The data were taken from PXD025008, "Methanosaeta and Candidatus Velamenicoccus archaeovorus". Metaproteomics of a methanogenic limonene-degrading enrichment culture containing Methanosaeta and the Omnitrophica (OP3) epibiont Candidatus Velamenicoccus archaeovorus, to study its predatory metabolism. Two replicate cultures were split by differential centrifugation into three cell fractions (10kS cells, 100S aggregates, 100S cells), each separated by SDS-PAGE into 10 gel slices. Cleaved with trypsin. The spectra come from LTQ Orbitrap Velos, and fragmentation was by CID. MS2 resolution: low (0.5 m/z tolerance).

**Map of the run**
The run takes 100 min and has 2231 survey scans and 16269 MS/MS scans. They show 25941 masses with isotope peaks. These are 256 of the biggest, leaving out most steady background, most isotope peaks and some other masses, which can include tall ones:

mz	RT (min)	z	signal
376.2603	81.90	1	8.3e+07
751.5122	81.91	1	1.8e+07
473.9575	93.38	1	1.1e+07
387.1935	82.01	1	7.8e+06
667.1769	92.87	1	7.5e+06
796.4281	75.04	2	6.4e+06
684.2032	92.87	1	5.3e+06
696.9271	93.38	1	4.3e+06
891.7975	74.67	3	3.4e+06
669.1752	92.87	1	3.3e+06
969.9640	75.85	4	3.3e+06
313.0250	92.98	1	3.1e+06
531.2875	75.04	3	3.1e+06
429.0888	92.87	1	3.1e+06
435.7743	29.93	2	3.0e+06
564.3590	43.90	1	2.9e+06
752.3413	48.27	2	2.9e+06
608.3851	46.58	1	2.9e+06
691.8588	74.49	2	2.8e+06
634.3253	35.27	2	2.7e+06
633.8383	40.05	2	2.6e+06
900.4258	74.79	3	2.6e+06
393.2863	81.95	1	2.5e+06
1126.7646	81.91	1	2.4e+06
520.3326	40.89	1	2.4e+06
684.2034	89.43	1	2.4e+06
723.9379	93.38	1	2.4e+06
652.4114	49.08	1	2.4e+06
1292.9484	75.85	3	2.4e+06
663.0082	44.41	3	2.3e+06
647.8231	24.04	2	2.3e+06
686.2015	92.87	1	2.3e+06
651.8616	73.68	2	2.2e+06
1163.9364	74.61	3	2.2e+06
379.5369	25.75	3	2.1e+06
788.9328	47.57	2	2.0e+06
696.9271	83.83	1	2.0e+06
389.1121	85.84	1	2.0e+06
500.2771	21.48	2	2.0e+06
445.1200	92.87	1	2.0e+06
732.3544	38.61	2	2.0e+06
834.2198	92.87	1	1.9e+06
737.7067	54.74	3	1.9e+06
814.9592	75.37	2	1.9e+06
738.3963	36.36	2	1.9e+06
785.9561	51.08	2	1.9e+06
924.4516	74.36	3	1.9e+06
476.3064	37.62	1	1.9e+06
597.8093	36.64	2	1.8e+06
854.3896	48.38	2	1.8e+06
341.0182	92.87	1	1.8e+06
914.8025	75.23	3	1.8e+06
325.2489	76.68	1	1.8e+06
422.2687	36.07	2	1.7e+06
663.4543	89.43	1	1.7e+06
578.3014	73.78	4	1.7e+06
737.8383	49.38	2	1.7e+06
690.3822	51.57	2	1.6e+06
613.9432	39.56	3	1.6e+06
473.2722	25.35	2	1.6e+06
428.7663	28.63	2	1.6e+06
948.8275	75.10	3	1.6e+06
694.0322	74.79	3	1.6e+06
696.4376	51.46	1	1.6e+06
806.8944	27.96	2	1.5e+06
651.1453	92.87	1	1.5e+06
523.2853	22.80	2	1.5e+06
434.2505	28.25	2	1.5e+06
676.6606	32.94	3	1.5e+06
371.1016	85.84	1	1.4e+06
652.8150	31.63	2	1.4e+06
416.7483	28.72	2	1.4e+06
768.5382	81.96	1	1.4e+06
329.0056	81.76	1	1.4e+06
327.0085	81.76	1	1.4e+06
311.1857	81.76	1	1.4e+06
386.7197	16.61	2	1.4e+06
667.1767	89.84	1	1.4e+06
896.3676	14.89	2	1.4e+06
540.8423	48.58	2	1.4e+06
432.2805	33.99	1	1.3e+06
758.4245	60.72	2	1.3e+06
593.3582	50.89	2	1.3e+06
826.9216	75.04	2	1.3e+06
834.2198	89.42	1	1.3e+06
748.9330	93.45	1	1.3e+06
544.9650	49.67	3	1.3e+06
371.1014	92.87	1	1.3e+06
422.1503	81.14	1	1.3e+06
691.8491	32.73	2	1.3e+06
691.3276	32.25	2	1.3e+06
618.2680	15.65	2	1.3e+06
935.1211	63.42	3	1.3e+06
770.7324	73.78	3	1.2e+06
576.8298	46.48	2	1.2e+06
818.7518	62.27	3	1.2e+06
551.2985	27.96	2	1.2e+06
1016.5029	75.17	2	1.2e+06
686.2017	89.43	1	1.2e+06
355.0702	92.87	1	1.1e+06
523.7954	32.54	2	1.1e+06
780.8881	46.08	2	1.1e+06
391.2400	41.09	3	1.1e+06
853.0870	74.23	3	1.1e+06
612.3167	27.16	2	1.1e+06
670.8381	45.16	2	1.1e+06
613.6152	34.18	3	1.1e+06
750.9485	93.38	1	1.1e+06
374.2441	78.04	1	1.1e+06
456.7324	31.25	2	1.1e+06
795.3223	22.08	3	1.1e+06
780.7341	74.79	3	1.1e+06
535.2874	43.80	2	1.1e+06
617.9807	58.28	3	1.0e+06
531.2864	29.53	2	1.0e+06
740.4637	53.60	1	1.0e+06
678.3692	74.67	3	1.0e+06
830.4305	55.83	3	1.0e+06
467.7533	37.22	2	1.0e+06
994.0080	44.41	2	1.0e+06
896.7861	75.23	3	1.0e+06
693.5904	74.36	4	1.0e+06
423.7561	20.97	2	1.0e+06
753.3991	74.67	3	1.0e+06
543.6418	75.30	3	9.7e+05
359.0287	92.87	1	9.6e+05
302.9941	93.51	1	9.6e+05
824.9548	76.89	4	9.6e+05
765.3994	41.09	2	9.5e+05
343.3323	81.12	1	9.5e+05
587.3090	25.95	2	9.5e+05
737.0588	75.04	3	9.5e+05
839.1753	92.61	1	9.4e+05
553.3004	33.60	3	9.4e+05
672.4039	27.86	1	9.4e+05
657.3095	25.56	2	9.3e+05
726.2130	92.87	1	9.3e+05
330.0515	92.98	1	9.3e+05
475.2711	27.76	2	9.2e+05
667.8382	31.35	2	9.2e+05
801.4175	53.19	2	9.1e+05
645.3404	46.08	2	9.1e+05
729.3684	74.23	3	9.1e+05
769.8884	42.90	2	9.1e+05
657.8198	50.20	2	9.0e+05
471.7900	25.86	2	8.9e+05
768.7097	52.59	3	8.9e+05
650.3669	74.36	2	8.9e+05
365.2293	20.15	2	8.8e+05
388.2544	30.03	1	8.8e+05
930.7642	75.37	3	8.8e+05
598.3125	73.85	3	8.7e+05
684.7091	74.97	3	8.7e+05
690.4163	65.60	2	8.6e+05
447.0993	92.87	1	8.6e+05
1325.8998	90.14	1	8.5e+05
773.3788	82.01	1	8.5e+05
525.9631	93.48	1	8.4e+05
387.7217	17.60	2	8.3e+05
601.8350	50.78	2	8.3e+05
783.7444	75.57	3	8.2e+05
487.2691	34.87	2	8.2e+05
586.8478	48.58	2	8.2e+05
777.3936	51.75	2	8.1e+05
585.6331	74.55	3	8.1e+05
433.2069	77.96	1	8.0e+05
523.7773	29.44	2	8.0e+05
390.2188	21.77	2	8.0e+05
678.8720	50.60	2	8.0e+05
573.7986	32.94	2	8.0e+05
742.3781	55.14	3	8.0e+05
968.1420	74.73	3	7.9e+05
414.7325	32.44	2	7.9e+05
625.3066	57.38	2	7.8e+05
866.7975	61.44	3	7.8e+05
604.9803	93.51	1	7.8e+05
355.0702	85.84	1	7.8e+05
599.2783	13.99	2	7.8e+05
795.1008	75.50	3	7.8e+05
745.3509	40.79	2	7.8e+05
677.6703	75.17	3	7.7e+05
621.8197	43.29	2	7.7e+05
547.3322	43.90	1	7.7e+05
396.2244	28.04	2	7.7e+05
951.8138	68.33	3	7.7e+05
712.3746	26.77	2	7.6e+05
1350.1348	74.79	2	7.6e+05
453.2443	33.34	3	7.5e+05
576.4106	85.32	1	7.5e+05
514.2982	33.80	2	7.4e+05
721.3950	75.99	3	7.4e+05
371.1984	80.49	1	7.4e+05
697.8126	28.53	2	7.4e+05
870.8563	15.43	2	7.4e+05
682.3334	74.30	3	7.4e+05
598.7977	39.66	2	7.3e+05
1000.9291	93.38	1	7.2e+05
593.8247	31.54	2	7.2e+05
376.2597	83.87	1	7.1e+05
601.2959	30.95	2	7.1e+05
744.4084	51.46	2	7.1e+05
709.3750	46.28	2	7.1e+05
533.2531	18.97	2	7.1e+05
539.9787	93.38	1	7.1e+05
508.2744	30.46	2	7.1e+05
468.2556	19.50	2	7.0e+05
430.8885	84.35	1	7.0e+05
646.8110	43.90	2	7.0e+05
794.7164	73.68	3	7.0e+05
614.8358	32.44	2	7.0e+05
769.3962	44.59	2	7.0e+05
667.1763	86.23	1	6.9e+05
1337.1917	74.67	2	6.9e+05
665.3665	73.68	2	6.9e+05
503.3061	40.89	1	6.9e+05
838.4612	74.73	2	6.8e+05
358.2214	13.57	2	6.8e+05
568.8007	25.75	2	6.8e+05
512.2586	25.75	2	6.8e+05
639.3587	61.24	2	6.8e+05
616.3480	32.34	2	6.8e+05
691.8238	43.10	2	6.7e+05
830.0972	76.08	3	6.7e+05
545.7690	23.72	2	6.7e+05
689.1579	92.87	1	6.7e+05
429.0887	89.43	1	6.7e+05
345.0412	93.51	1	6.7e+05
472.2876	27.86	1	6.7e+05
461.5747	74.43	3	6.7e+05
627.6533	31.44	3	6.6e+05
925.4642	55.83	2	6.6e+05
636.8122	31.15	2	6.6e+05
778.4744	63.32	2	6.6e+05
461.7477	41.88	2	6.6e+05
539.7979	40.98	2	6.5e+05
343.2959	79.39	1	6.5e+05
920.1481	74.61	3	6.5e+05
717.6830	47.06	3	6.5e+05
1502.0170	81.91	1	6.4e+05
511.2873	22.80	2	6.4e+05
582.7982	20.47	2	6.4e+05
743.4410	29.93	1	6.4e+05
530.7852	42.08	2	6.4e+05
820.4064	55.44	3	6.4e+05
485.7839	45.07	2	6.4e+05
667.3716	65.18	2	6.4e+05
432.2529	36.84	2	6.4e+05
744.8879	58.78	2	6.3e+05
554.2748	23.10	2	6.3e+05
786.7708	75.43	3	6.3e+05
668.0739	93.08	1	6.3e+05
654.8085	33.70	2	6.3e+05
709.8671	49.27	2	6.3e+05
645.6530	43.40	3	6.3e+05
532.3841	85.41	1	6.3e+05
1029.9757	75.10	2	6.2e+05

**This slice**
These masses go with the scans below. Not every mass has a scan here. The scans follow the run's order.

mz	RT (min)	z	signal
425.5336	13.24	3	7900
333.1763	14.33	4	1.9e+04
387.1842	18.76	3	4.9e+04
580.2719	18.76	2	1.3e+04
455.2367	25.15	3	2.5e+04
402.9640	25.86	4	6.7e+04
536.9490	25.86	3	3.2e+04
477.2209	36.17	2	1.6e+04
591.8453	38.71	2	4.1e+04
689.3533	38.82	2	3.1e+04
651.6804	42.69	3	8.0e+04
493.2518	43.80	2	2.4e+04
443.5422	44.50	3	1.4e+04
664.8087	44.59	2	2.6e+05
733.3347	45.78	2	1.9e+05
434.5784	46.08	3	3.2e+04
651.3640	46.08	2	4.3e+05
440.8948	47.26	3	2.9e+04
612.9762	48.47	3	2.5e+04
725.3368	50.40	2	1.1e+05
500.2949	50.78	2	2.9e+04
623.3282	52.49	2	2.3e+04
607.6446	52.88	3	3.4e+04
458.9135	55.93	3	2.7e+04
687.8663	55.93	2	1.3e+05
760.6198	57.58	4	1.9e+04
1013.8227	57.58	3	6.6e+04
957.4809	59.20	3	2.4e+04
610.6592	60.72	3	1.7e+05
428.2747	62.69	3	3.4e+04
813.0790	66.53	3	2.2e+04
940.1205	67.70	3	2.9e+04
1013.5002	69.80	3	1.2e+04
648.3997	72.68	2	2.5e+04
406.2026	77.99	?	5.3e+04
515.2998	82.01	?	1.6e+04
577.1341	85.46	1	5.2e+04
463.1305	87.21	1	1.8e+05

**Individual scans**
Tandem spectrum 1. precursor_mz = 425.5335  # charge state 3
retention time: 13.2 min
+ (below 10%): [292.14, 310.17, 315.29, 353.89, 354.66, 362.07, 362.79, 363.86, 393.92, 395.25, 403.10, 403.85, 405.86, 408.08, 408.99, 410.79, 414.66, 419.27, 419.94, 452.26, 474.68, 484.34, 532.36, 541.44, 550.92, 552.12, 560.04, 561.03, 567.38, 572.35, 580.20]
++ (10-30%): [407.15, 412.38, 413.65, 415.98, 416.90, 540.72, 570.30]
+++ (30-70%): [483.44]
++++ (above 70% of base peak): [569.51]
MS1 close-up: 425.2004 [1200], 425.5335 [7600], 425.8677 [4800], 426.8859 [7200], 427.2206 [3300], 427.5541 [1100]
Top candidate: HGDLERDYNR
Conf.: very high, 99%
Interpreted peaks: y3 (452.26) | y4 (567.38) | y7²⁺ (483.44) | y8²⁺ (540.72) | y9²⁺ (569.51) | b3 (310.17) | b7²⁺ (412.38) | b9²⁺ (550.92)

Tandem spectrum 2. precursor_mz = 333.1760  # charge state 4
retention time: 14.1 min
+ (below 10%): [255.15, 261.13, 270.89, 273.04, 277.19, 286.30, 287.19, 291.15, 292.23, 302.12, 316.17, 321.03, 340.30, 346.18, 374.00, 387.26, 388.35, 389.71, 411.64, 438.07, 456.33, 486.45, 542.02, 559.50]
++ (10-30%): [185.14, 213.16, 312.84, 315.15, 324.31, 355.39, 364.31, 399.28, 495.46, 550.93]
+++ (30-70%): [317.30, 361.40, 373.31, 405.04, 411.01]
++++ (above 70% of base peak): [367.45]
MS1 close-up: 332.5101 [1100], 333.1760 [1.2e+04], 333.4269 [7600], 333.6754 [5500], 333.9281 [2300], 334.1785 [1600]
Top candidate: VLQDM(ox)SDKIHK
Conf.: moderate, 70%
Interpreted peaks: y6²⁺ (364.31) | y7³⁺ (292.23) | y8²⁺ (495.46) | y9²⁺ (559.50) | y9³⁺ (373.31) | y10³⁺ (411.01) | b2 (213.16) | b4 (456.33) | y6-H2O²⁺ (355.39) | a2 (185.14)

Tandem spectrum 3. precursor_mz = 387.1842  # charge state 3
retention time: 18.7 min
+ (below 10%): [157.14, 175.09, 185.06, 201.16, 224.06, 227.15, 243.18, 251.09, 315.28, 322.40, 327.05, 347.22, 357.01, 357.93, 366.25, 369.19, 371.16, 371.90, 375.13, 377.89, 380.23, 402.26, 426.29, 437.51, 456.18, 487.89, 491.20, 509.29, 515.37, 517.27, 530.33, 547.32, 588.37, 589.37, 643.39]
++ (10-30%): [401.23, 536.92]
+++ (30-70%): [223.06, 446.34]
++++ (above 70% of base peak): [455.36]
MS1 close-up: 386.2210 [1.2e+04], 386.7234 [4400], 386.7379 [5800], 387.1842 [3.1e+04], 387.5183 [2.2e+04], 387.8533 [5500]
Top candidate: SYEHIEPER
Conf.: very high, 99%
Interpreted peaks: y1 (175.09) | y3 (401.23) | y3²⁺ (201.16) | y4 (530.33) | y5 (643.39) | y5²⁺ (322.40) | y7²⁺ (455.36) | y8²⁺ (536.92) | b2 (251.09) | b4 (517.27) | y7-H2O²⁺ (446.34) | a2 (223.06) | y3+i (402.26)

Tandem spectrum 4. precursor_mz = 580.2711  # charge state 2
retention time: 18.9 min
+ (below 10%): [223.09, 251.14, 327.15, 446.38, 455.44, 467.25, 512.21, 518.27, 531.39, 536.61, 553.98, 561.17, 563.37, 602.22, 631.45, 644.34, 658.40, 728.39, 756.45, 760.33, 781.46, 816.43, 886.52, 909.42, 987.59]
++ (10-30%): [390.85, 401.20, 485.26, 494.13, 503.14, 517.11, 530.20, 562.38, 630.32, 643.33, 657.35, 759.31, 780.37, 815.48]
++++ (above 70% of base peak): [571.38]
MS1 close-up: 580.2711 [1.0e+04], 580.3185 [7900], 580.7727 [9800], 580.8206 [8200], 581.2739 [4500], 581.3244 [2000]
The same neutral mass as scan 3, at another charge and at about the same time. Recurring here: that scan's b2, b4, y3, y4, y5 and y7²⁺.
Top candidate: SYEHIEPER
Conf.: very high, 99%
Interpreted peaks: y3 (401.20) | y4 (530.20) | y5 (643.33) | y6 (780.37) | y6²⁺ (390.85) | y7 (909.42) | y7²⁺ (455.44) | b2 (251.14) | b4 (517.11) | b5 (630.32) | b6 (759.31) | y4-H2O (512.21) | a2 (223.09) | a5 (602.22) | precursor-H2O²⁺ (571.38) | b4+i (518.27) | y4+i (531.39) | b5+i (631.45) | y5+i (644.34) | b6+i (760.33) | y6+i (781.46)

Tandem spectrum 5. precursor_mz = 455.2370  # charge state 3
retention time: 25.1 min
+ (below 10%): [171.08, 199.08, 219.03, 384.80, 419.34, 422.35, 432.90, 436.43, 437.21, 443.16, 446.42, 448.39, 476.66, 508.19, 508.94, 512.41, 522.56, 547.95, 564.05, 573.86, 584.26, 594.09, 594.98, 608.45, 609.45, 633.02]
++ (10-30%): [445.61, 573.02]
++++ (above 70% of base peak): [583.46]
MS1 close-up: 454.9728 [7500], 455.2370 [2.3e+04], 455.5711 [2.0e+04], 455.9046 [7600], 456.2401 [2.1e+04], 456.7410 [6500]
Top candidate: VVAAADEERFTR
Conf.: very high, 99%
Interpreted peaks: y8²⁺ (512.41) | y9²⁺ (547.95) | y10²⁺ (583.46) | y11²⁺ (633.02) | b2 (199.08)

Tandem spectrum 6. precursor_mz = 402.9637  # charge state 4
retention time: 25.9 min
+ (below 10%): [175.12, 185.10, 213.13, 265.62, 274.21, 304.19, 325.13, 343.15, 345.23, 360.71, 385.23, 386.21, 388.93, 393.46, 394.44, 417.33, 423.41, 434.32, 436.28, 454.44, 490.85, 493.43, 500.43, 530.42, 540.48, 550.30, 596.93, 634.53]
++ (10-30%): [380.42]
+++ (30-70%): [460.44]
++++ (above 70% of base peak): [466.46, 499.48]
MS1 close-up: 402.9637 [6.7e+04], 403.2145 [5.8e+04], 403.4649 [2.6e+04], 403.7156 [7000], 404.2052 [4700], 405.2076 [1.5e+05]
Top candidate: IVEEGRHEELLER
Conf.: very high, 99%
Interpreted peaks: y2 (304.19) | y3 (417.33) | y4 (530.42) | y9³⁺ (380.42) | y10²⁺ (634.53) | y11³⁺ (466.46) | y12³⁺ (499.48) | b2 (213.13) | b9²⁺ (540.48) | b10²⁺ (596.93) | y11-H2O³⁺ (460.44) | a2 (185.10)

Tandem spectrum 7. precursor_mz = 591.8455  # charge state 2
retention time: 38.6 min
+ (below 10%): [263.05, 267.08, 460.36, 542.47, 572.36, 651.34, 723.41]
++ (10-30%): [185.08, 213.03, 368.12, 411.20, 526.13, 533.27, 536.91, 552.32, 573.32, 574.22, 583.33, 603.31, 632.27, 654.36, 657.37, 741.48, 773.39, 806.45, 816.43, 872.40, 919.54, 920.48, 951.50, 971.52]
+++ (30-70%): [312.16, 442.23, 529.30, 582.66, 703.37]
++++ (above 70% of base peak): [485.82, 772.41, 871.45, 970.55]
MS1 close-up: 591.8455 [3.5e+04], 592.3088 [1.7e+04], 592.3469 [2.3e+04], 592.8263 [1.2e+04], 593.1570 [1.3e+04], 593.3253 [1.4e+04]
Top candidate: VIVVDQSPIGR
Conf.: very high, 99%
Interpreted peaks: y4 (442.23) | y5 (529.30) | y6 (657.37) | y7 (772.41) | y8 (871.45) | y9 (970.55) | y9²⁺ (485.82) | y10²⁺ (542.47) | b2 (213.03) | b3 (312.16) | b4 (411.20) | b6 (654.36) | b7 (741.48) | b9 (951.50) | b7-H2O (723.41) | a2 (185.08) | precursor-H2O²⁺ (582.66) | y7+i (773.39) | y8+i (872.40) | y9+i (971.52)

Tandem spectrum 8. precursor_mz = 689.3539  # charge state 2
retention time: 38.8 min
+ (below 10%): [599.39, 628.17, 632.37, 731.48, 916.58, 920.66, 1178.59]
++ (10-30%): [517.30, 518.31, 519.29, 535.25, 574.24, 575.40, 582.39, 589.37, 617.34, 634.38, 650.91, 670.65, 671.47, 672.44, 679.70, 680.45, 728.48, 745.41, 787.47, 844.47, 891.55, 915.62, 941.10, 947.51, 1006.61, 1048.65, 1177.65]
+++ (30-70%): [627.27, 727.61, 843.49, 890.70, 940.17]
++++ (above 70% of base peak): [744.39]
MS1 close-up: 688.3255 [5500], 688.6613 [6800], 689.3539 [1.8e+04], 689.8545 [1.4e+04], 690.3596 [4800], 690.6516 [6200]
Top candidate: SLGNYVGINESPK
Conf.: high, 90%
Interpreted peaks: y5 (574.24) | y7 (744.39) | y8 (843.49) | y9 (1006.61) | y11 (1177.65) | y11²⁺ (589.37) | b5 (535.25) | b6 (634.38) | b5-H2O (517.30) | b5-NH3 (518.31) | b6-NH3 (617.34) | b8-NH3 (787.47) | precursor-H2O²⁺ (680.45) | y5+i (575.40) | y7+i (745.41) | y8+i (844.47) | y11+i (1178.59)

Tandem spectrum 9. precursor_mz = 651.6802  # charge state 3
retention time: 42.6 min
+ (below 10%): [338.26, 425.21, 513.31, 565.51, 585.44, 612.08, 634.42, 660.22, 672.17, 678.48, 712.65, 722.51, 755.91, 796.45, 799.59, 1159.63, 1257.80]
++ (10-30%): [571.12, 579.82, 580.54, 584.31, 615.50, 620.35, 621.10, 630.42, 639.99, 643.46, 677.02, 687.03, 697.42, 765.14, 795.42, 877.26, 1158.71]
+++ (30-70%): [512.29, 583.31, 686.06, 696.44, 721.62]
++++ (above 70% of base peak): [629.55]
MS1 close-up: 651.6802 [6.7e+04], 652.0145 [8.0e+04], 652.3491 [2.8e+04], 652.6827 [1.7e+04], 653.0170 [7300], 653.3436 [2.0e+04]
Top candidate: VTIEKLDSSGQVIASSYR
Conf.: very high, 99%
Interpreted peaks: y2 (338.26) | y3 (425.21) | y4 (512.29) | y5 (583.31) | y6 (696.44) | y7 (795.42) | y16²⁺ (877.26) | b11 (1158.71) | b11²⁺ (579.82) | b12 (1257.80) | b12²⁺ (629.55) | b13²⁺ (686.06) | b14²⁺ (721.62) | b15²⁺ (765.14) | y6-H2O (678.48) | b12-H2O²⁺ (620.35) | b13-H2O²⁺ (677.02) | b14-H2O²⁺ (712.65) | b16-H2O²⁺ or b7 (799.59) | y4+i (513.31) | y5+i (584.31) | y6+i (697.42) | y7+i (796.45) | b11+i (1159.63)

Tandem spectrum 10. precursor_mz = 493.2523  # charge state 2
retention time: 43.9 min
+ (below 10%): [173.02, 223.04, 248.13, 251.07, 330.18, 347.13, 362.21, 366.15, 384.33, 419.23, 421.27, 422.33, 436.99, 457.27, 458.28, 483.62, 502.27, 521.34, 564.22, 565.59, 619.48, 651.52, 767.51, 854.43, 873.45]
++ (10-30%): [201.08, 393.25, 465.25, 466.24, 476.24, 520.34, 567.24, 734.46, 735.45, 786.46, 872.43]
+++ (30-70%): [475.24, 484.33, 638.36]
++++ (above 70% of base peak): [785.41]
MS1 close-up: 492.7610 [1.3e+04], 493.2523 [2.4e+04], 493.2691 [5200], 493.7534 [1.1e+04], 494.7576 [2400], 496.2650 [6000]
Top candidate: ISFATGFDK
Conf.: very high, 99%
Interpreted peaks: y4 (466.24) | y5 (567.24) | y6 (638.36) | y7 (785.41) | y7²⁺ (393.25) | y8 (872.43) | b2 (201.08) | b4 (419.23) | b5 (520.34) | y7-H2O (767.51) | y8-H2O (854.43) | b3-H2O (330.18) | b5-H2O (502.27) | precursor-H2O²⁺ (484.33) | b5+i (521.34) | y7+i (786.46) | y8+i (873.45)

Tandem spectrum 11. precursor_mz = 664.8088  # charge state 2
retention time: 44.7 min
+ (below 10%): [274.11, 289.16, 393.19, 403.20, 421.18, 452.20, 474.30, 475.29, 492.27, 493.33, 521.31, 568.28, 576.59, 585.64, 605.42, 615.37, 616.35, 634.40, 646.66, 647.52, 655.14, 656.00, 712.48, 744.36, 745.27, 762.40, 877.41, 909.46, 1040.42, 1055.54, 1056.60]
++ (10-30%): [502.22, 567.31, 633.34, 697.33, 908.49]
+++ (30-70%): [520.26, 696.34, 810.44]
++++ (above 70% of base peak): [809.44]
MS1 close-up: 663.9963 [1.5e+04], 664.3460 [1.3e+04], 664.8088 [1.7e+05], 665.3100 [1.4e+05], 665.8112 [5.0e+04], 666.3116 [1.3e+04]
Top candidate: TGDFVIEDYNR
Conf.: very high, 99%
Interpreted peaks: y2 (289.16) | y3 (452.20) | y4 (567.31) | y5 (696.34) | y6 (809.44) | y7 (908.49) | y8 (1055.54) | b3 (274.11) | b4 (421.18) | b5 (520.26) | b6 (633.34) | b7 (762.40) | b8 (877.41) | b9 (1040.42) | b4-H2O (403.20) | b5-H2O (502.22) | b6-H2O (615.37) | b7-H2O (744.36) | a4 (393.19) | a5 (492.27) | precursor-H2O²⁺ (656.00) | b5+i (521.31) | y4+i (568.28) | b6+i (634.40) | y5+i (697.33) | y6+i (810.44) | y7+i (909.46) | y8+i (1056.60)

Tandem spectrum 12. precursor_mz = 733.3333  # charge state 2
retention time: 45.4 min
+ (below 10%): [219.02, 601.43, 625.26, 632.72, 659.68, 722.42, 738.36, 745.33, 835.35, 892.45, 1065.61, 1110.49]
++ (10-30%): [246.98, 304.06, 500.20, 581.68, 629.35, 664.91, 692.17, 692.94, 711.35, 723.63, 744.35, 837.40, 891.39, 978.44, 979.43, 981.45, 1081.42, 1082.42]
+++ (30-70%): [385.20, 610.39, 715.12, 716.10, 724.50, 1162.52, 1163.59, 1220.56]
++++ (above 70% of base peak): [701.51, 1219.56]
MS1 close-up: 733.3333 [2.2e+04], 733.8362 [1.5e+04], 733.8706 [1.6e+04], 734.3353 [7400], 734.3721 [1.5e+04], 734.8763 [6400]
Top candidate: M(ox)VGPSSFDEDPLR
Conf.: very high, 99%
Interpreted peaks: y3 (385.20) | y4 (500.20) | y5 (629.35) | y6 (744.35) | y7 (891.39) | y8 (978.44) | y9 (1065.61) | y10 (1162.52) | y10²⁺ (581.68) | y11 (1219.56) | y11²⁺ (610.39) | y12²⁺ (659.68) | b2 (246.98) | b3 (304.06) | b7 (722.42) | b8 (837.40) | b10 (1081.42) | y11-H2O²⁺ (601.43) | a2 (219.02) | precursor-H2O²⁺ (724.50) | y6+i (745.33) | y7+i (892.45) | y8+i (979.43) | b10+i (1082.42) | y10+i (1163.59) | y11+i (1220.56)

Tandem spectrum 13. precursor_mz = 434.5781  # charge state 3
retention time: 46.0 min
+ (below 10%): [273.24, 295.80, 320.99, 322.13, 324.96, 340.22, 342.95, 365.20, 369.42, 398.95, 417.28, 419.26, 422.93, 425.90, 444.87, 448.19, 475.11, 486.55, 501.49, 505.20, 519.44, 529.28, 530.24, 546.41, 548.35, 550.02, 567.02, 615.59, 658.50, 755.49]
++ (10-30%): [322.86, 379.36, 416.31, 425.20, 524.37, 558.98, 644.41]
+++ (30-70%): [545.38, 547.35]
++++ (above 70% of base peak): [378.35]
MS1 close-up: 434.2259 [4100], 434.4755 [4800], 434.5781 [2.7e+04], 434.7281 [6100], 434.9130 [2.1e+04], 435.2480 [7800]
Top candidate: FQTAVPIEQLR
Conf.: very high, 99%
Interpreted peaks: y3 (416.31) | y4 (545.38) | y5 (658.50) | y6 (755.49) | y6²⁺ (378.35) | b4 (448.19) | b5 (547.35) | b6 (644.41) | b6²⁺ (322.86) | b5-H2O (529.28) | y4+i (546.41) | b5+i (548.35)

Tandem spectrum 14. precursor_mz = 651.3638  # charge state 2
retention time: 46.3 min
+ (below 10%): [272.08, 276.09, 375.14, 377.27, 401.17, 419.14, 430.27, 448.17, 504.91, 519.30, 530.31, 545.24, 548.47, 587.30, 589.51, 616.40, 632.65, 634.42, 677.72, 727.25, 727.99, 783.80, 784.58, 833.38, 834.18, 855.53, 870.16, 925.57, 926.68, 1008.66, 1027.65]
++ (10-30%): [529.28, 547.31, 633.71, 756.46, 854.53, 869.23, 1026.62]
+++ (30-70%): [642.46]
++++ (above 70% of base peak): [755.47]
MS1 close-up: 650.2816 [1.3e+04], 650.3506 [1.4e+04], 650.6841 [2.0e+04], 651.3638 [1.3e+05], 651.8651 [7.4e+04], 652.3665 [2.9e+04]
The same neutral mass as scan 13, in a different charge state and at about the same time. Recurring here: scan 13's b4, b5, y4 and y6.
Top candidate: FQTAVPIEQLR
Conf.: very high, 99%
Interpreted peaks: y4 (545.24) | y6 (755.47) | y7 (854.53) | y8 (925.57) | y9 (1026.62) | b2 (276.09) | b3 (377.27) | b4 (448.17) | b5 (547.31) | y9-H2O (1008.66) | y9-H2O²⁺ (504.91) | b4-H2O (430.27) | b5-H2O (529.28) | a5 (519.30) | a6 (616.40) | precursor-H2O²⁺ (642.46) | b5+i (548.47) | y6+i (756.46) | y7+i (855.53) | y8+i (926.68) | y9+i (1027.65)

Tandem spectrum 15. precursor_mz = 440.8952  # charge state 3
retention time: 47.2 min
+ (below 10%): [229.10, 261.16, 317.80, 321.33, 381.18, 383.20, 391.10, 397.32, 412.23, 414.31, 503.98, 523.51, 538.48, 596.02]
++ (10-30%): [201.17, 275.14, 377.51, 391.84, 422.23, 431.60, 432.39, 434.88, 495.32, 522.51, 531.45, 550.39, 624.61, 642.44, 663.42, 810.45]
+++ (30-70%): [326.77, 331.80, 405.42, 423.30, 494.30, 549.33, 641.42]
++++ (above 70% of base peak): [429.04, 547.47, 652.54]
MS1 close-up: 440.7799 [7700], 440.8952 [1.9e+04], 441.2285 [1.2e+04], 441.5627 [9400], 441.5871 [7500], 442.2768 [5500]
Top candidate: QVSDHLFAFTR
Conf.: high, 95%
Interpreted peaks: y3 (423.30) | y4 (494.30) | y5 (641.42) | y5²⁺ (321.33) | y8²⁺ (503.98) | y9²⁺ (547.47) | b7²⁺ (414.31) | y9-H2O²⁺ (538.48) | b4-H2O (412.23) | b5-H2O²⁺ (275.14) | b6-H2O²⁺ (331.80) | b7-H2O²⁺ (405.42) | y4+i (495.32) | y5+i (642.44)

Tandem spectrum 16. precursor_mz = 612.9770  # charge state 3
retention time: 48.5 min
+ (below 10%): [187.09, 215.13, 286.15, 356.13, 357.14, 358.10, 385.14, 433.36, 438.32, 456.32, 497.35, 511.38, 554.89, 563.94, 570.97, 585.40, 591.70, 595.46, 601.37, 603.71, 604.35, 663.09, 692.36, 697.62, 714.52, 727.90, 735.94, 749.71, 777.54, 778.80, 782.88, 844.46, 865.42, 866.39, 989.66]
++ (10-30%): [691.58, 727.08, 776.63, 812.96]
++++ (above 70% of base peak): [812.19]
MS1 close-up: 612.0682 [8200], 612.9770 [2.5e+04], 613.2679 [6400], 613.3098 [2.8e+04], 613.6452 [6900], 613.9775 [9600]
Top candidate: TIAVAGLAFKPDTDDM(ox)R
Conf.: very high, 99%
Interpreted peaks: y7 (865.42) | y7²⁺ (433.36) | y8²⁺ (497.35) | y9²⁺ (570.97) | y11²⁺ (663.09) | y12²⁺ (691.58) | y13²⁺ (727.08) | y14²⁺ (776.63) | y15²⁺ (812.19) | b2 (215.13) | b3 (286.15) | b5 (456.32) | b8 (697.62) | b9 (844.46) | b5-H2O (438.32) | a2 (187.09) | y7+i (866.39)

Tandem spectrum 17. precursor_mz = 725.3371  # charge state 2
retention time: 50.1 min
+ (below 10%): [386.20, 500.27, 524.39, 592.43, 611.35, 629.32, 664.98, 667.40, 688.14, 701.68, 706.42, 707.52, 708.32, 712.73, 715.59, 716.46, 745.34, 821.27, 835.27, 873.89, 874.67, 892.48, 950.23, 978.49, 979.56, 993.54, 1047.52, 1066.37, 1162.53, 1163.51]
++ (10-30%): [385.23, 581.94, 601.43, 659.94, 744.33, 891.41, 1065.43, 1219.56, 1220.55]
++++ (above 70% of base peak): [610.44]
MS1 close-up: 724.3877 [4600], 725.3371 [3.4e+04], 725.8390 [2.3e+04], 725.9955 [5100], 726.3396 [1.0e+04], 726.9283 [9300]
Relative to scan 12, the neutral mass is about 15.99 Da lighter. The peaks in common include scan 12's y5, y6, y7, y8, y10²⁺, y11, y11²⁺ and y12²⁺. Shifted by that mass: scan 12's b7 to 706.42, b8 to 821.27.
Top candidate: MVGPSSFDEDPLR
Conf.: very high, 99%
Interpreted peaks: y4 (500.27) | y5 (629.32) | y6 (744.33) | y7 (891.41) | y8 (978.49) | y10²⁺ (581.94) | y11 (1219.56) | y11²⁺ (610.44) | y12²⁺ (659.94) | b7 (706.42) | b8 (821.27) | y11-H2O²⁺ (601.43) | b4 or y3 (385.23) | b10 or y9 (1065.43) | precursor-H2O²⁺ (716.46) | y6+i (745.34) | y7+i (892.48) | y8+i (979.56) | y11+i (1220.55)

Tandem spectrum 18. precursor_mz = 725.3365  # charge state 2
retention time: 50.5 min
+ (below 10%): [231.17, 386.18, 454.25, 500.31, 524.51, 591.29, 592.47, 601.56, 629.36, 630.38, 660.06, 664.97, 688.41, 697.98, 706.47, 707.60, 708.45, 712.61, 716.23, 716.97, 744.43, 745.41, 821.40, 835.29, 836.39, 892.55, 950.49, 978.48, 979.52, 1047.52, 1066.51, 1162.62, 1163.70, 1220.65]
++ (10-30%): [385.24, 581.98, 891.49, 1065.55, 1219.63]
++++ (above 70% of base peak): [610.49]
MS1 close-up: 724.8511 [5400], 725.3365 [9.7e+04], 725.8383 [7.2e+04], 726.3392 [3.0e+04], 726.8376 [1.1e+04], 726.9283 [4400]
The same precursor as scan 17 and at about the same time. Recurring here: that scan's y5, y6, y7, y8, y10²⁺, y11, y11²⁺ and y12²⁺.
Top candidate: MVGPSSFDEDPLR
Conf.: very high, 99%
Interpreted peaks: y4 (500.31) | y5 (629.36) | y6 (744.43) | y7 (891.49) | y8 (978.48) | y9 (1065.55) | y10²⁺ (581.98) | y11 (1219.63) | y11²⁺ (610.49) | y12²⁺ (660.06) | b2 (231.17) | b7 (706.47) | b8 (821.40) | b9 (950.49) | b5-H2O (454.25) | b7-H2O (688.41) | b4 or y3 (385.24) | precursor-H2O²⁺ (716.23) | y5+i (630.38) | y6+i (745.41) | y7+i (892.55) | y8+i (979.52) | y9+i (1066.51) | y11+i (1220.65)

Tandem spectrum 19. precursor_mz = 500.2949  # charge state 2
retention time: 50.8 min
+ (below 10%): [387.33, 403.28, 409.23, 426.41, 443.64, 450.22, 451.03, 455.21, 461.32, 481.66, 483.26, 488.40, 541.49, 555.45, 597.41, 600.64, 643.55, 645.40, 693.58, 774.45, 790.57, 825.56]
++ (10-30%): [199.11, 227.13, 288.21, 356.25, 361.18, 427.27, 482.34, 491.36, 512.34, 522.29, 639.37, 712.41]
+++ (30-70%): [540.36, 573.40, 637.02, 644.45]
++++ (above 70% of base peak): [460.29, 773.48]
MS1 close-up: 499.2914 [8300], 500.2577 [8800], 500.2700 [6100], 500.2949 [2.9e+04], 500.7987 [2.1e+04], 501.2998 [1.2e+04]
Top candidate: LLEAIGDLR
Conf.: very high, 99%
Interpreted peaks: y2 (288.21) | y3 (403.28) | y4 (460.29) | y5 (573.40) | y6 (644.45) | y7 (773.48) | y7²⁺ (387.33) | b2 (227.13) | b3 (356.25) | b4 (427.27) | b5 (540.36) | b6 (597.41) | b7 (712.41) | b8 (825.56) | y5-H2O (555.45) | b4-H2O (409.23) | b5-H2O (522.29) | a2 (199.11) | a5 (512.34) | precursor-H2O²⁺ (491.36) | y4+i (461.32) | b5+i (541.49) | y6+i (645.40) | y7+i (774.45)

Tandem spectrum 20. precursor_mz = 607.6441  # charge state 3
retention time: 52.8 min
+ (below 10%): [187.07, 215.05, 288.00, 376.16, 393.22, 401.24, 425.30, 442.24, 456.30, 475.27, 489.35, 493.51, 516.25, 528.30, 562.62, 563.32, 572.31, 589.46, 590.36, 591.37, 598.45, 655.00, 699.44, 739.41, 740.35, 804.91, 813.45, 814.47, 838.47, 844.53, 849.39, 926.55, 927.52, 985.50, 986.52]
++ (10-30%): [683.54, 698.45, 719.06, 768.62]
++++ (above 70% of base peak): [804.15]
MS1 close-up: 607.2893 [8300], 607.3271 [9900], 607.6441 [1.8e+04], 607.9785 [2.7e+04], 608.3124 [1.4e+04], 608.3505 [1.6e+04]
Against scan 16, this peptide measures about 16.00 Da lighter. Recurring here: scan 16's b2, b5 and b9. Shifted by that mass, divided by the ion's charge: scan 16's y7 to 849.39, y7²⁺ to 425.30, y8²⁺ to 489.35, y11²⁺ to 655.00, y12²⁺ to 683.54.
Top candidate: TIAVAGLAFKPDTDDMR
Conf.: very high, 99%
Interpreted peaks: y7 (849.39) | y7²⁺ (425.30) | y8²⁺ (489.35) | y10²⁺ (598.45) | y11²⁺ (655.00) | y12²⁺ (683.54) | y13²⁺ (719.06) | y14²⁺ (768.62) | y15²⁺ (804.15) | b2 (215.05) | b5 (456.30) | b9 (844.53) | a2 (187.07)

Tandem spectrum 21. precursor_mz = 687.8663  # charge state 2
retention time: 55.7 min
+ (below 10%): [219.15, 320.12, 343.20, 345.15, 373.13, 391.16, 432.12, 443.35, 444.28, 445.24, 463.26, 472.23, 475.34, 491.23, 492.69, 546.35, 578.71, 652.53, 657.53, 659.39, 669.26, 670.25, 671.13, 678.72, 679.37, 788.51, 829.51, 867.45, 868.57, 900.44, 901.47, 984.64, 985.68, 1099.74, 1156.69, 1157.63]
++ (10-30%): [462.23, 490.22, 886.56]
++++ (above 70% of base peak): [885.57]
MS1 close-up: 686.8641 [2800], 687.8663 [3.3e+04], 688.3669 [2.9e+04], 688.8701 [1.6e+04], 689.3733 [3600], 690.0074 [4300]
Top candidate: AFGDVPEIANTLK
Conf.: very high, 99%
Interpreted peaks: y4 (475.34) | y5 (546.35) | y7 (788.51) | y8 (885.57) | y8²⁺ (443.35) | y9 (984.64) | y11 (1156.69) | b2 (219.15) | b4 (391.16) | b5 (490.22) | b8 (829.51) | b9 (900.44) | y3-H2O (343.20) | b5-H2O (472.23) | a5 (462.23) | b5+i (491.23) | y8+i (886.56) | b9+i (901.47) | y9+i (985.68) | y11+i (1157.63)

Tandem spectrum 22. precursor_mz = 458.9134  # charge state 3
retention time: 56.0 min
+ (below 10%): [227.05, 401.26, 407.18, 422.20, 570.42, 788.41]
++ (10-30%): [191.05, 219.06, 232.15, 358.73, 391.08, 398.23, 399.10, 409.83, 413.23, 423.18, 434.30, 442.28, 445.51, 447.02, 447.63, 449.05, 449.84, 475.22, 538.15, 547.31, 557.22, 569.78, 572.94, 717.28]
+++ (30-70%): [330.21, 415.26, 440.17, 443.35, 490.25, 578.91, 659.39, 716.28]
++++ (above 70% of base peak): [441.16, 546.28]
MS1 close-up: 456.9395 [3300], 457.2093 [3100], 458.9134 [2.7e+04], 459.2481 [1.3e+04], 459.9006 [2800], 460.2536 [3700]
Same neutral mass as scan 21, at another charge and at about the same time. Shared peaks include scan 21's b2, b4, b5, y4, y5, y7 and y8²⁺.
Top candidate: AFGDVPEIANTLK
Conf.: very high, 99%
Interpreted peaks: y4 (475.22) | y5 (546.28) | y6 (659.39) | y6²⁺ (330.21) | y7 (788.41) | y8²⁺ (443.35) | y11²⁺ (578.91) | b2 (219.06) | b4 (391.08) | b5 (490.25) | b7 (716.28) | b7²⁺ (358.73) | b8²⁺ (415.26) | a2 (191.05) | y5+i (547.31) | b7+i (717.28)

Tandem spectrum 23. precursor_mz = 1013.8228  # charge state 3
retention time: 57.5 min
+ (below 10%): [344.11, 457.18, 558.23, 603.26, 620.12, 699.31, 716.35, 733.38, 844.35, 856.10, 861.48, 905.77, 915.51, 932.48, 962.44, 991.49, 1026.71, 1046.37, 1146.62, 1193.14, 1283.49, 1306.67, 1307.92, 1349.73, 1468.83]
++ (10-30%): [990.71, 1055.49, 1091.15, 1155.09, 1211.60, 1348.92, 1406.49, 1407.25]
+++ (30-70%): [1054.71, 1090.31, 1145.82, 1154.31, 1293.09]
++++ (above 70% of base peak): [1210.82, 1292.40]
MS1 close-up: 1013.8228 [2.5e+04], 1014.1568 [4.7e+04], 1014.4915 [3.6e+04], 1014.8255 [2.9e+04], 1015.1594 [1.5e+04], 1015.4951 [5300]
Top candidate: NNDLYIQAGAGIVSDSDPAKEYQETVNK
Conf.: high, 90%
Interpreted peaks: y11 (1306.67) | y16²⁺ (905.77) | y18²⁺ (990.71) | y20²⁺ (1054.71) | y21²⁺ (1090.31) | y22²⁺ (1154.31) | y23²⁺ (1210.82) | y24²⁺ (1292.40) | y25²⁺ (1348.92) | y26²⁺ (1406.49) | b3 (344.11) | b4 (457.18) | b5 (620.12) | b6 (733.38) | b7 (861.48) | b8 (932.48) | b5-NH3 (603.26) | b6-NH3 (716.35) | b7-NH3 (844.35) | b8-NH3 (915.51)

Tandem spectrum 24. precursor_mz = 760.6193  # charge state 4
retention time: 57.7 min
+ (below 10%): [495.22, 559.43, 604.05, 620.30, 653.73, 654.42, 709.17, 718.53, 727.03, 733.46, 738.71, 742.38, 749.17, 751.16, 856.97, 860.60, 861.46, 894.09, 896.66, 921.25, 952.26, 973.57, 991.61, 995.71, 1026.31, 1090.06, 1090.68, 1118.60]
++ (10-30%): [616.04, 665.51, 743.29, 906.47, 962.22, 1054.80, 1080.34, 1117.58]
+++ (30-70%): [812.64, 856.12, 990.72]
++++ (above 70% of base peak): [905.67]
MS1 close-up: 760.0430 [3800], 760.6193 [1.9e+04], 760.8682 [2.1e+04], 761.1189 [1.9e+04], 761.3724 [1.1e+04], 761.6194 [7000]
The same neutral mass as scan 23, at another charge and at about the same time. Recurring here: scan 23's b5, b6, b7, y16²⁺, y18²⁺, y20²⁺ and y21²⁺.
Top candidate: NNDLYIQAGAGIVSDSDPAKEYQETVNK
Conf.: high, 90%
Interpreted peaks: y6 (718.53) | y14²⁺ (812.64) | y15²⁺ (856.12) | y16²⁺ (905.67) | y16³⁺ (604.05) | y17²⁺ (962.22) | y18²⁺ (990.72) | y19²⁺ (1026.31) | y20²⁺ (1054.80) | y21²⁺ (1090.06) | b5 (620.30) | b6 (733.46) | b7 (861.46) | b11 (1117.58) | b12²⁺ (616.04) | b13²⁺ (665.51) | b14²⁺ (709.17) | b21²⁺ (1080.34) | b11+i (1118.60)

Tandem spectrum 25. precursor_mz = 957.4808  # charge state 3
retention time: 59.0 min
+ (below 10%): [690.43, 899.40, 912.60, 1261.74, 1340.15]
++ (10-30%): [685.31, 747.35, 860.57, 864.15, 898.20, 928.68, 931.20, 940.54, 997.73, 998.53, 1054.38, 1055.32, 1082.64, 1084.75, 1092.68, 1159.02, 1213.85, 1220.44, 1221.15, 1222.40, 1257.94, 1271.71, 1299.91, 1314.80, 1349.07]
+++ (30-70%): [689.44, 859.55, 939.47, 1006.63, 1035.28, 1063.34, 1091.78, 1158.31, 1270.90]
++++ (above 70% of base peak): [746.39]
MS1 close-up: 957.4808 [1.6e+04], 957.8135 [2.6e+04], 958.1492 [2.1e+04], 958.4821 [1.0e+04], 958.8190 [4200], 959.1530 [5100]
Top candidate: ELNAQFVNVESEHSAASVVLGGEATGVR
Conf.: very high, 99%
Interpreted peaks: y7 (689.44) | y8 (746.39) | y9 (859.55) | y19²⁺ (928.68) | y21²⁺ (1035.28) | y22²⁺ (1084.75) | y23²⁺ (1158.31) | y24²⁺ (1222.40) | y25²⁺ (1257.94) | y26²⁺ (1314.80) | b19²⁺ (1006.63) | b20²⁺ (1063.34) | b21²⁺ (1091.78) | b24²⁺ (1220.44) | b25²⁺ (1270.90) | b27²⁺ (1349.07) | b6-H2O (685.31) | b21-H2O²⁺ (1082.64) | b25-H2O²⁺ (1261.74) | y18²⁺ or b16²⁺ (864.15) | b19-H2O²⁺ or b9-H2O (997.73) | y7+i (690.43) | y8+i (747.35) | y9+i (860.57)

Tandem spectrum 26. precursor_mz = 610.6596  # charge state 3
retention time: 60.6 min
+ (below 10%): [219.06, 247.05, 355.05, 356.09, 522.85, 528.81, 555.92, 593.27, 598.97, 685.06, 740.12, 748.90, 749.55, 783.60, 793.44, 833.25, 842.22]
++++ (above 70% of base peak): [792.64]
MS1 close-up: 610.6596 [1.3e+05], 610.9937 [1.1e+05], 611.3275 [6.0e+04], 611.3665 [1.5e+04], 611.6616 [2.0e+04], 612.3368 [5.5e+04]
Top candidate: FVSQTDTEVLAHLIEK
Conf.: high, 90%
Interpreted peaks: y12²⁺ (685.06) | y13²⁺ (748.90) | y14²⁺ (792.64) | b2 (247.05) | y14-H2O²⁺ (783.60) | a2 (219.06)

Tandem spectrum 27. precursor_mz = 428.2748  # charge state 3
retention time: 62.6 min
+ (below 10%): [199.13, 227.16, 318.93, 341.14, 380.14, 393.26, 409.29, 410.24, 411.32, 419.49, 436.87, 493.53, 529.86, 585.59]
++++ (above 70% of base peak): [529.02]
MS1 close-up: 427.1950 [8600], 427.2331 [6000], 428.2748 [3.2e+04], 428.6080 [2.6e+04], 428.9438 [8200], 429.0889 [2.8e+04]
Top candidate: LIALLVDLEKR
Conf.: very high, 99%
Interpreted peaks: y8²⁺ (493.53) | y9²⁺ (529.02) | y10²⁺ (585.59) | b2 (227.16) | a2 (199.13)

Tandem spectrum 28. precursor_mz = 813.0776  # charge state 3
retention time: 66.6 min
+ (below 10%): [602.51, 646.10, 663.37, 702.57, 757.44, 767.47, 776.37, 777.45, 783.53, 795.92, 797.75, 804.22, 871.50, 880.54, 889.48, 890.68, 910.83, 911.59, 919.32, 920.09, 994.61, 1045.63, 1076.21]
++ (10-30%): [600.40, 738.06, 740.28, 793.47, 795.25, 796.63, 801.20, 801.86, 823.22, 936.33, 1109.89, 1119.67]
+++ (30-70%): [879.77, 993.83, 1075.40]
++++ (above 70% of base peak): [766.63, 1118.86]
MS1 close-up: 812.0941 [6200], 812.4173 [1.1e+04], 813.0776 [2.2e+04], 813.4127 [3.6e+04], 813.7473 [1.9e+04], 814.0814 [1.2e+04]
Top candidate: SNSYDILIGALSDSGKTDPISQR
Conf.: very high, 99%
Interpreted peaks: y5 (600.40) | y11²⁺ (602.51) | y12²⁺ (646.10) | y13²⁺ (702.57) | y14²⁺ (738.06) | y15²⁺ (766.63) | y16²⁺ (823.22) | y17²⁺ (879.77) | y18²⁺ (936.33) | y19²⁺ (993.83) | y20²⁺ (1075.40) | y21²⁺ (1118.86) | b7 (793.47) | b7-NH3 (776.37) | b8-NH3 (889.48) | b8-NH3+i (890.68)

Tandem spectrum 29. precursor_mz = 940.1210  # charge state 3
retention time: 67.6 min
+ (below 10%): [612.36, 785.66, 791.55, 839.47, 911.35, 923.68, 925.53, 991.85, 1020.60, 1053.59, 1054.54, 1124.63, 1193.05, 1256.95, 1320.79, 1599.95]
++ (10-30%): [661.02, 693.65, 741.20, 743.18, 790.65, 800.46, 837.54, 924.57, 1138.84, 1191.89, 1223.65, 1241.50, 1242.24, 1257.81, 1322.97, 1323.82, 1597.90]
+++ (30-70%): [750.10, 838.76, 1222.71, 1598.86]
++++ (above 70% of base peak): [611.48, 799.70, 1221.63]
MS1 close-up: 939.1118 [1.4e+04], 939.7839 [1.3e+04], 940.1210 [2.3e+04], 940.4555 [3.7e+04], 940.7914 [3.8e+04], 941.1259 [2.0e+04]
Top candidate: ADSGVIGGDLSHEFLVPAESGEDVVYR
Conf.: very high, 99%
Interpreted peaks: y7 (837.54) | y8 (924.57) | y9 (1053.59) | y10 (1124.63) | y11 (1221.63) | y12 (1320.79) | y12²⁺ (661.02) | y21²⁺ (1138.84) | b14²⁺ (693.65) | b15²⁺ (750.10) | b16 (1597.90) | b16²⁺ (799.70) | b20²⁺ (991.85) | b24²⁺ (1191.89) | b25²⁺ (1241.50) | b26²⁺ (1322.97) | b15-H2O²⁺ (741.20) | b16-H2O²⁺ (790.65) | y8+i (925.53) | y9+i (1054.54) | y11+i (1222.71) | b16+i (1598.86)

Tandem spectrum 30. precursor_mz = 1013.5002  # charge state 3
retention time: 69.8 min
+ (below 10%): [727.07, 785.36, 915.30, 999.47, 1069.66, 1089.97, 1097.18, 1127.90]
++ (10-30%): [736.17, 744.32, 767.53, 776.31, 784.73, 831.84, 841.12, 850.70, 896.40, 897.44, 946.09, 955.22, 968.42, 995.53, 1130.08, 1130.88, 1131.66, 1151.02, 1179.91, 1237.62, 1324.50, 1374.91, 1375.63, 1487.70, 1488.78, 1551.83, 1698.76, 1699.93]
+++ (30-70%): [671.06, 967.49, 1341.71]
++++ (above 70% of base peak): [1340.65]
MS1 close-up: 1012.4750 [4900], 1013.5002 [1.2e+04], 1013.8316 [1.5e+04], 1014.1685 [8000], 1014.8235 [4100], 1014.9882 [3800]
Top candidate: KELITTVNDSGMYVFPIYANTDFQSGK
Conf.: high, 90%
Interpreted peaks: y8 (896.40) | y9 (967.49) | y12 (1340.65) | y12²⁺ (671.06) | y13 (1487.70) | y13²⁺ (744.32) | y20²⁺ (1127.90) | b13²⁺ (727.07) | b14 (1551.83) | b14²⁺ (776.31) | b15 (1698.76) | b17²⁺ (955.22) | b21²⁺ (1179.91) | b24²⁺ (1374.91) | b15-H2O²⁺ (841.12) | b17-H2O²⁺ (946.09) | b14-H2O²⁺ or b7-H2O (767.53) | y8+i (897.44) | y9+i (968.42) | y12+i (1341.71) | y13+i (1488.78) | b15+i (1699.93)

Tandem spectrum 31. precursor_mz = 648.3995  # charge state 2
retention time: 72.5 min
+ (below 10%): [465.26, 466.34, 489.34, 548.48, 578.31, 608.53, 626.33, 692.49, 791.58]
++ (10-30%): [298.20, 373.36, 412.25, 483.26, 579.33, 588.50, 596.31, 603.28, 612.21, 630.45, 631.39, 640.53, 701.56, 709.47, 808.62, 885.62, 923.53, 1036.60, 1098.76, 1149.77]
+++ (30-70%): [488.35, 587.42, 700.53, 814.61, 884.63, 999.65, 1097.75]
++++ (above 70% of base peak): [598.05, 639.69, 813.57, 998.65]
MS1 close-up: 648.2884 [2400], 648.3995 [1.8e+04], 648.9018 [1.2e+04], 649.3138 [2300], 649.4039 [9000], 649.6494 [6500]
Top candidate: TPVNALLVDLIK
Conf.: very high, 99%
Interpreted peaks: y3 (373.36) | y4 (488.35) | y5 (587.42) | y6 (700.53) | y7 (813.57) | y8 (884.63) | y9 (998.65) | y10 (1097.75) | y11²⁺ (598.05) | b3 (298.20) | b4 (412.25) | b5 (483.26) | b6 (596.31) | b7 (709.47) | b8 (808.62) | b9 (923.53) | b10 (1036.60) | b11 (1149.77) | b5-H2O (465.26) | b5-NH3 (466.34) | b6-H2O (578.31) | b6-NH3 (579.33) | b7-NH3 (692.49) | b8-NH3 (791.58) | precursor-H2O²⁺ (639.69) | y4+i (489.34) | y5+i (588.50) | y6+i (701.56) | y7+i (814.61) | y8+i (885.62) | y9+i (999.65) | y10+i (1098.76)

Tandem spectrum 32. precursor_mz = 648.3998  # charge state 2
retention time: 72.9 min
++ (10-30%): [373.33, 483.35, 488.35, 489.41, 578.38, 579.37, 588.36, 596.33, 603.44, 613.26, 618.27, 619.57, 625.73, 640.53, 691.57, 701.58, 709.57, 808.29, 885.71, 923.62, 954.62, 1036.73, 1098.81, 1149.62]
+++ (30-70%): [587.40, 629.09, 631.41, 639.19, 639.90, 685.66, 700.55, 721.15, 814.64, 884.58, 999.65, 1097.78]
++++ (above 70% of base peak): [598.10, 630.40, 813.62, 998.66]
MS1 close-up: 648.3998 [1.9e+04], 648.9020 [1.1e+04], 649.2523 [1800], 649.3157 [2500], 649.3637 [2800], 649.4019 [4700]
Same precursor as scan 31 and at about the same time. The peaks in common include that scan's y4, y5, y6, y7, y8, y9, y10 and y11²⁺.
Top candidate: TPVNALLVDLIK
Conf.: very high, 99%
Interpreted peaks: y3 (373.33) | y4 (488.35) | y5 (587.40) | y6 (700.55) | y7 (813.62) | y8 (884.58) | y9 (998.66) | y10 (1097.78) | y11²⁺ (598.10) | b5 (483.35) | b6 (596.33) | b7 (709.57) | b9 (923.62) | b10 (1036.73) | b11 (1149.62) | b6-H2O (578.38) | b6-NH3 (579.37) | precursor-H2O²⁺ (639.19) | y5+i (588.36) | y6+i (701.58) | y7+i (814.64) | y8+i (885.71) | y9+i (999.65) | y10+i (1098.81)

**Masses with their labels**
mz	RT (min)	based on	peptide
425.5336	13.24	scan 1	HGDLERDYNR
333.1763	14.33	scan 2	VLQDM(ox)SDKIHK (uncertain)
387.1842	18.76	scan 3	SYEHIEPER
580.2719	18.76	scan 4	SYEHIEPER
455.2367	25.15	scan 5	VVAAADEERFTR
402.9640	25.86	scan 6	IVEEGRHEELLER
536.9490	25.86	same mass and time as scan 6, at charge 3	IVEEGRHEELLER
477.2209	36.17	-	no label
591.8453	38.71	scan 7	VIVVDQSPIGR
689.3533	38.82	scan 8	SLGNYVGINESPK
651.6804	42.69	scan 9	VTIEKLDSSGQVIASSYR
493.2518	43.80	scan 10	ISFATGFDK
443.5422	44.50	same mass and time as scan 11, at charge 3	TGDFVIEDYNR
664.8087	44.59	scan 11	TGDFVIEDYNR
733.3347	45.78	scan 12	M(ox)VGPSSFDEDPLR
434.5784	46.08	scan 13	FQTAVPIEQLR
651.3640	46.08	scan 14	FQTAVPIEQLR
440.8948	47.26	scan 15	QVSDHLFAFTR
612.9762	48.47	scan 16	TIAVAGLAFKPDTDDM(ox)R
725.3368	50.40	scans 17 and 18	MVGPSSFDEDPLR
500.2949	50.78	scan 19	LLEAIGDLR
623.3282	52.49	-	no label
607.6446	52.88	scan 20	TIAVAGLAFKPDTDDMR
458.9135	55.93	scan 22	AFGDVPEIANTLK
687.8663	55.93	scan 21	AFGDVPEIANTLK
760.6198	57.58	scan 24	NNDLYIQAGAGIVSDSDPAKEYQETVNK
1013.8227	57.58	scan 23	NNDLYIQAGAGIVSDSDPAKEYQETVNK
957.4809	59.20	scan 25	ELNAQFVNVESEHSAASVVLGGEATGVR
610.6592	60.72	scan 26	FVSQTDTEVLAHLIEK
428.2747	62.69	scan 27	LIALLVDLEKR
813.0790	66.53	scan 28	SNSYDILIGALSDSGKTDPISQR
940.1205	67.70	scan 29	ADSGVIGGDLSHEFLVPAESGEDVVYR
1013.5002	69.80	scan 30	KELITTVNDSGMYVFPIYANTDFQSGK
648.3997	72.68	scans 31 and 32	TPVNALLVDLIK
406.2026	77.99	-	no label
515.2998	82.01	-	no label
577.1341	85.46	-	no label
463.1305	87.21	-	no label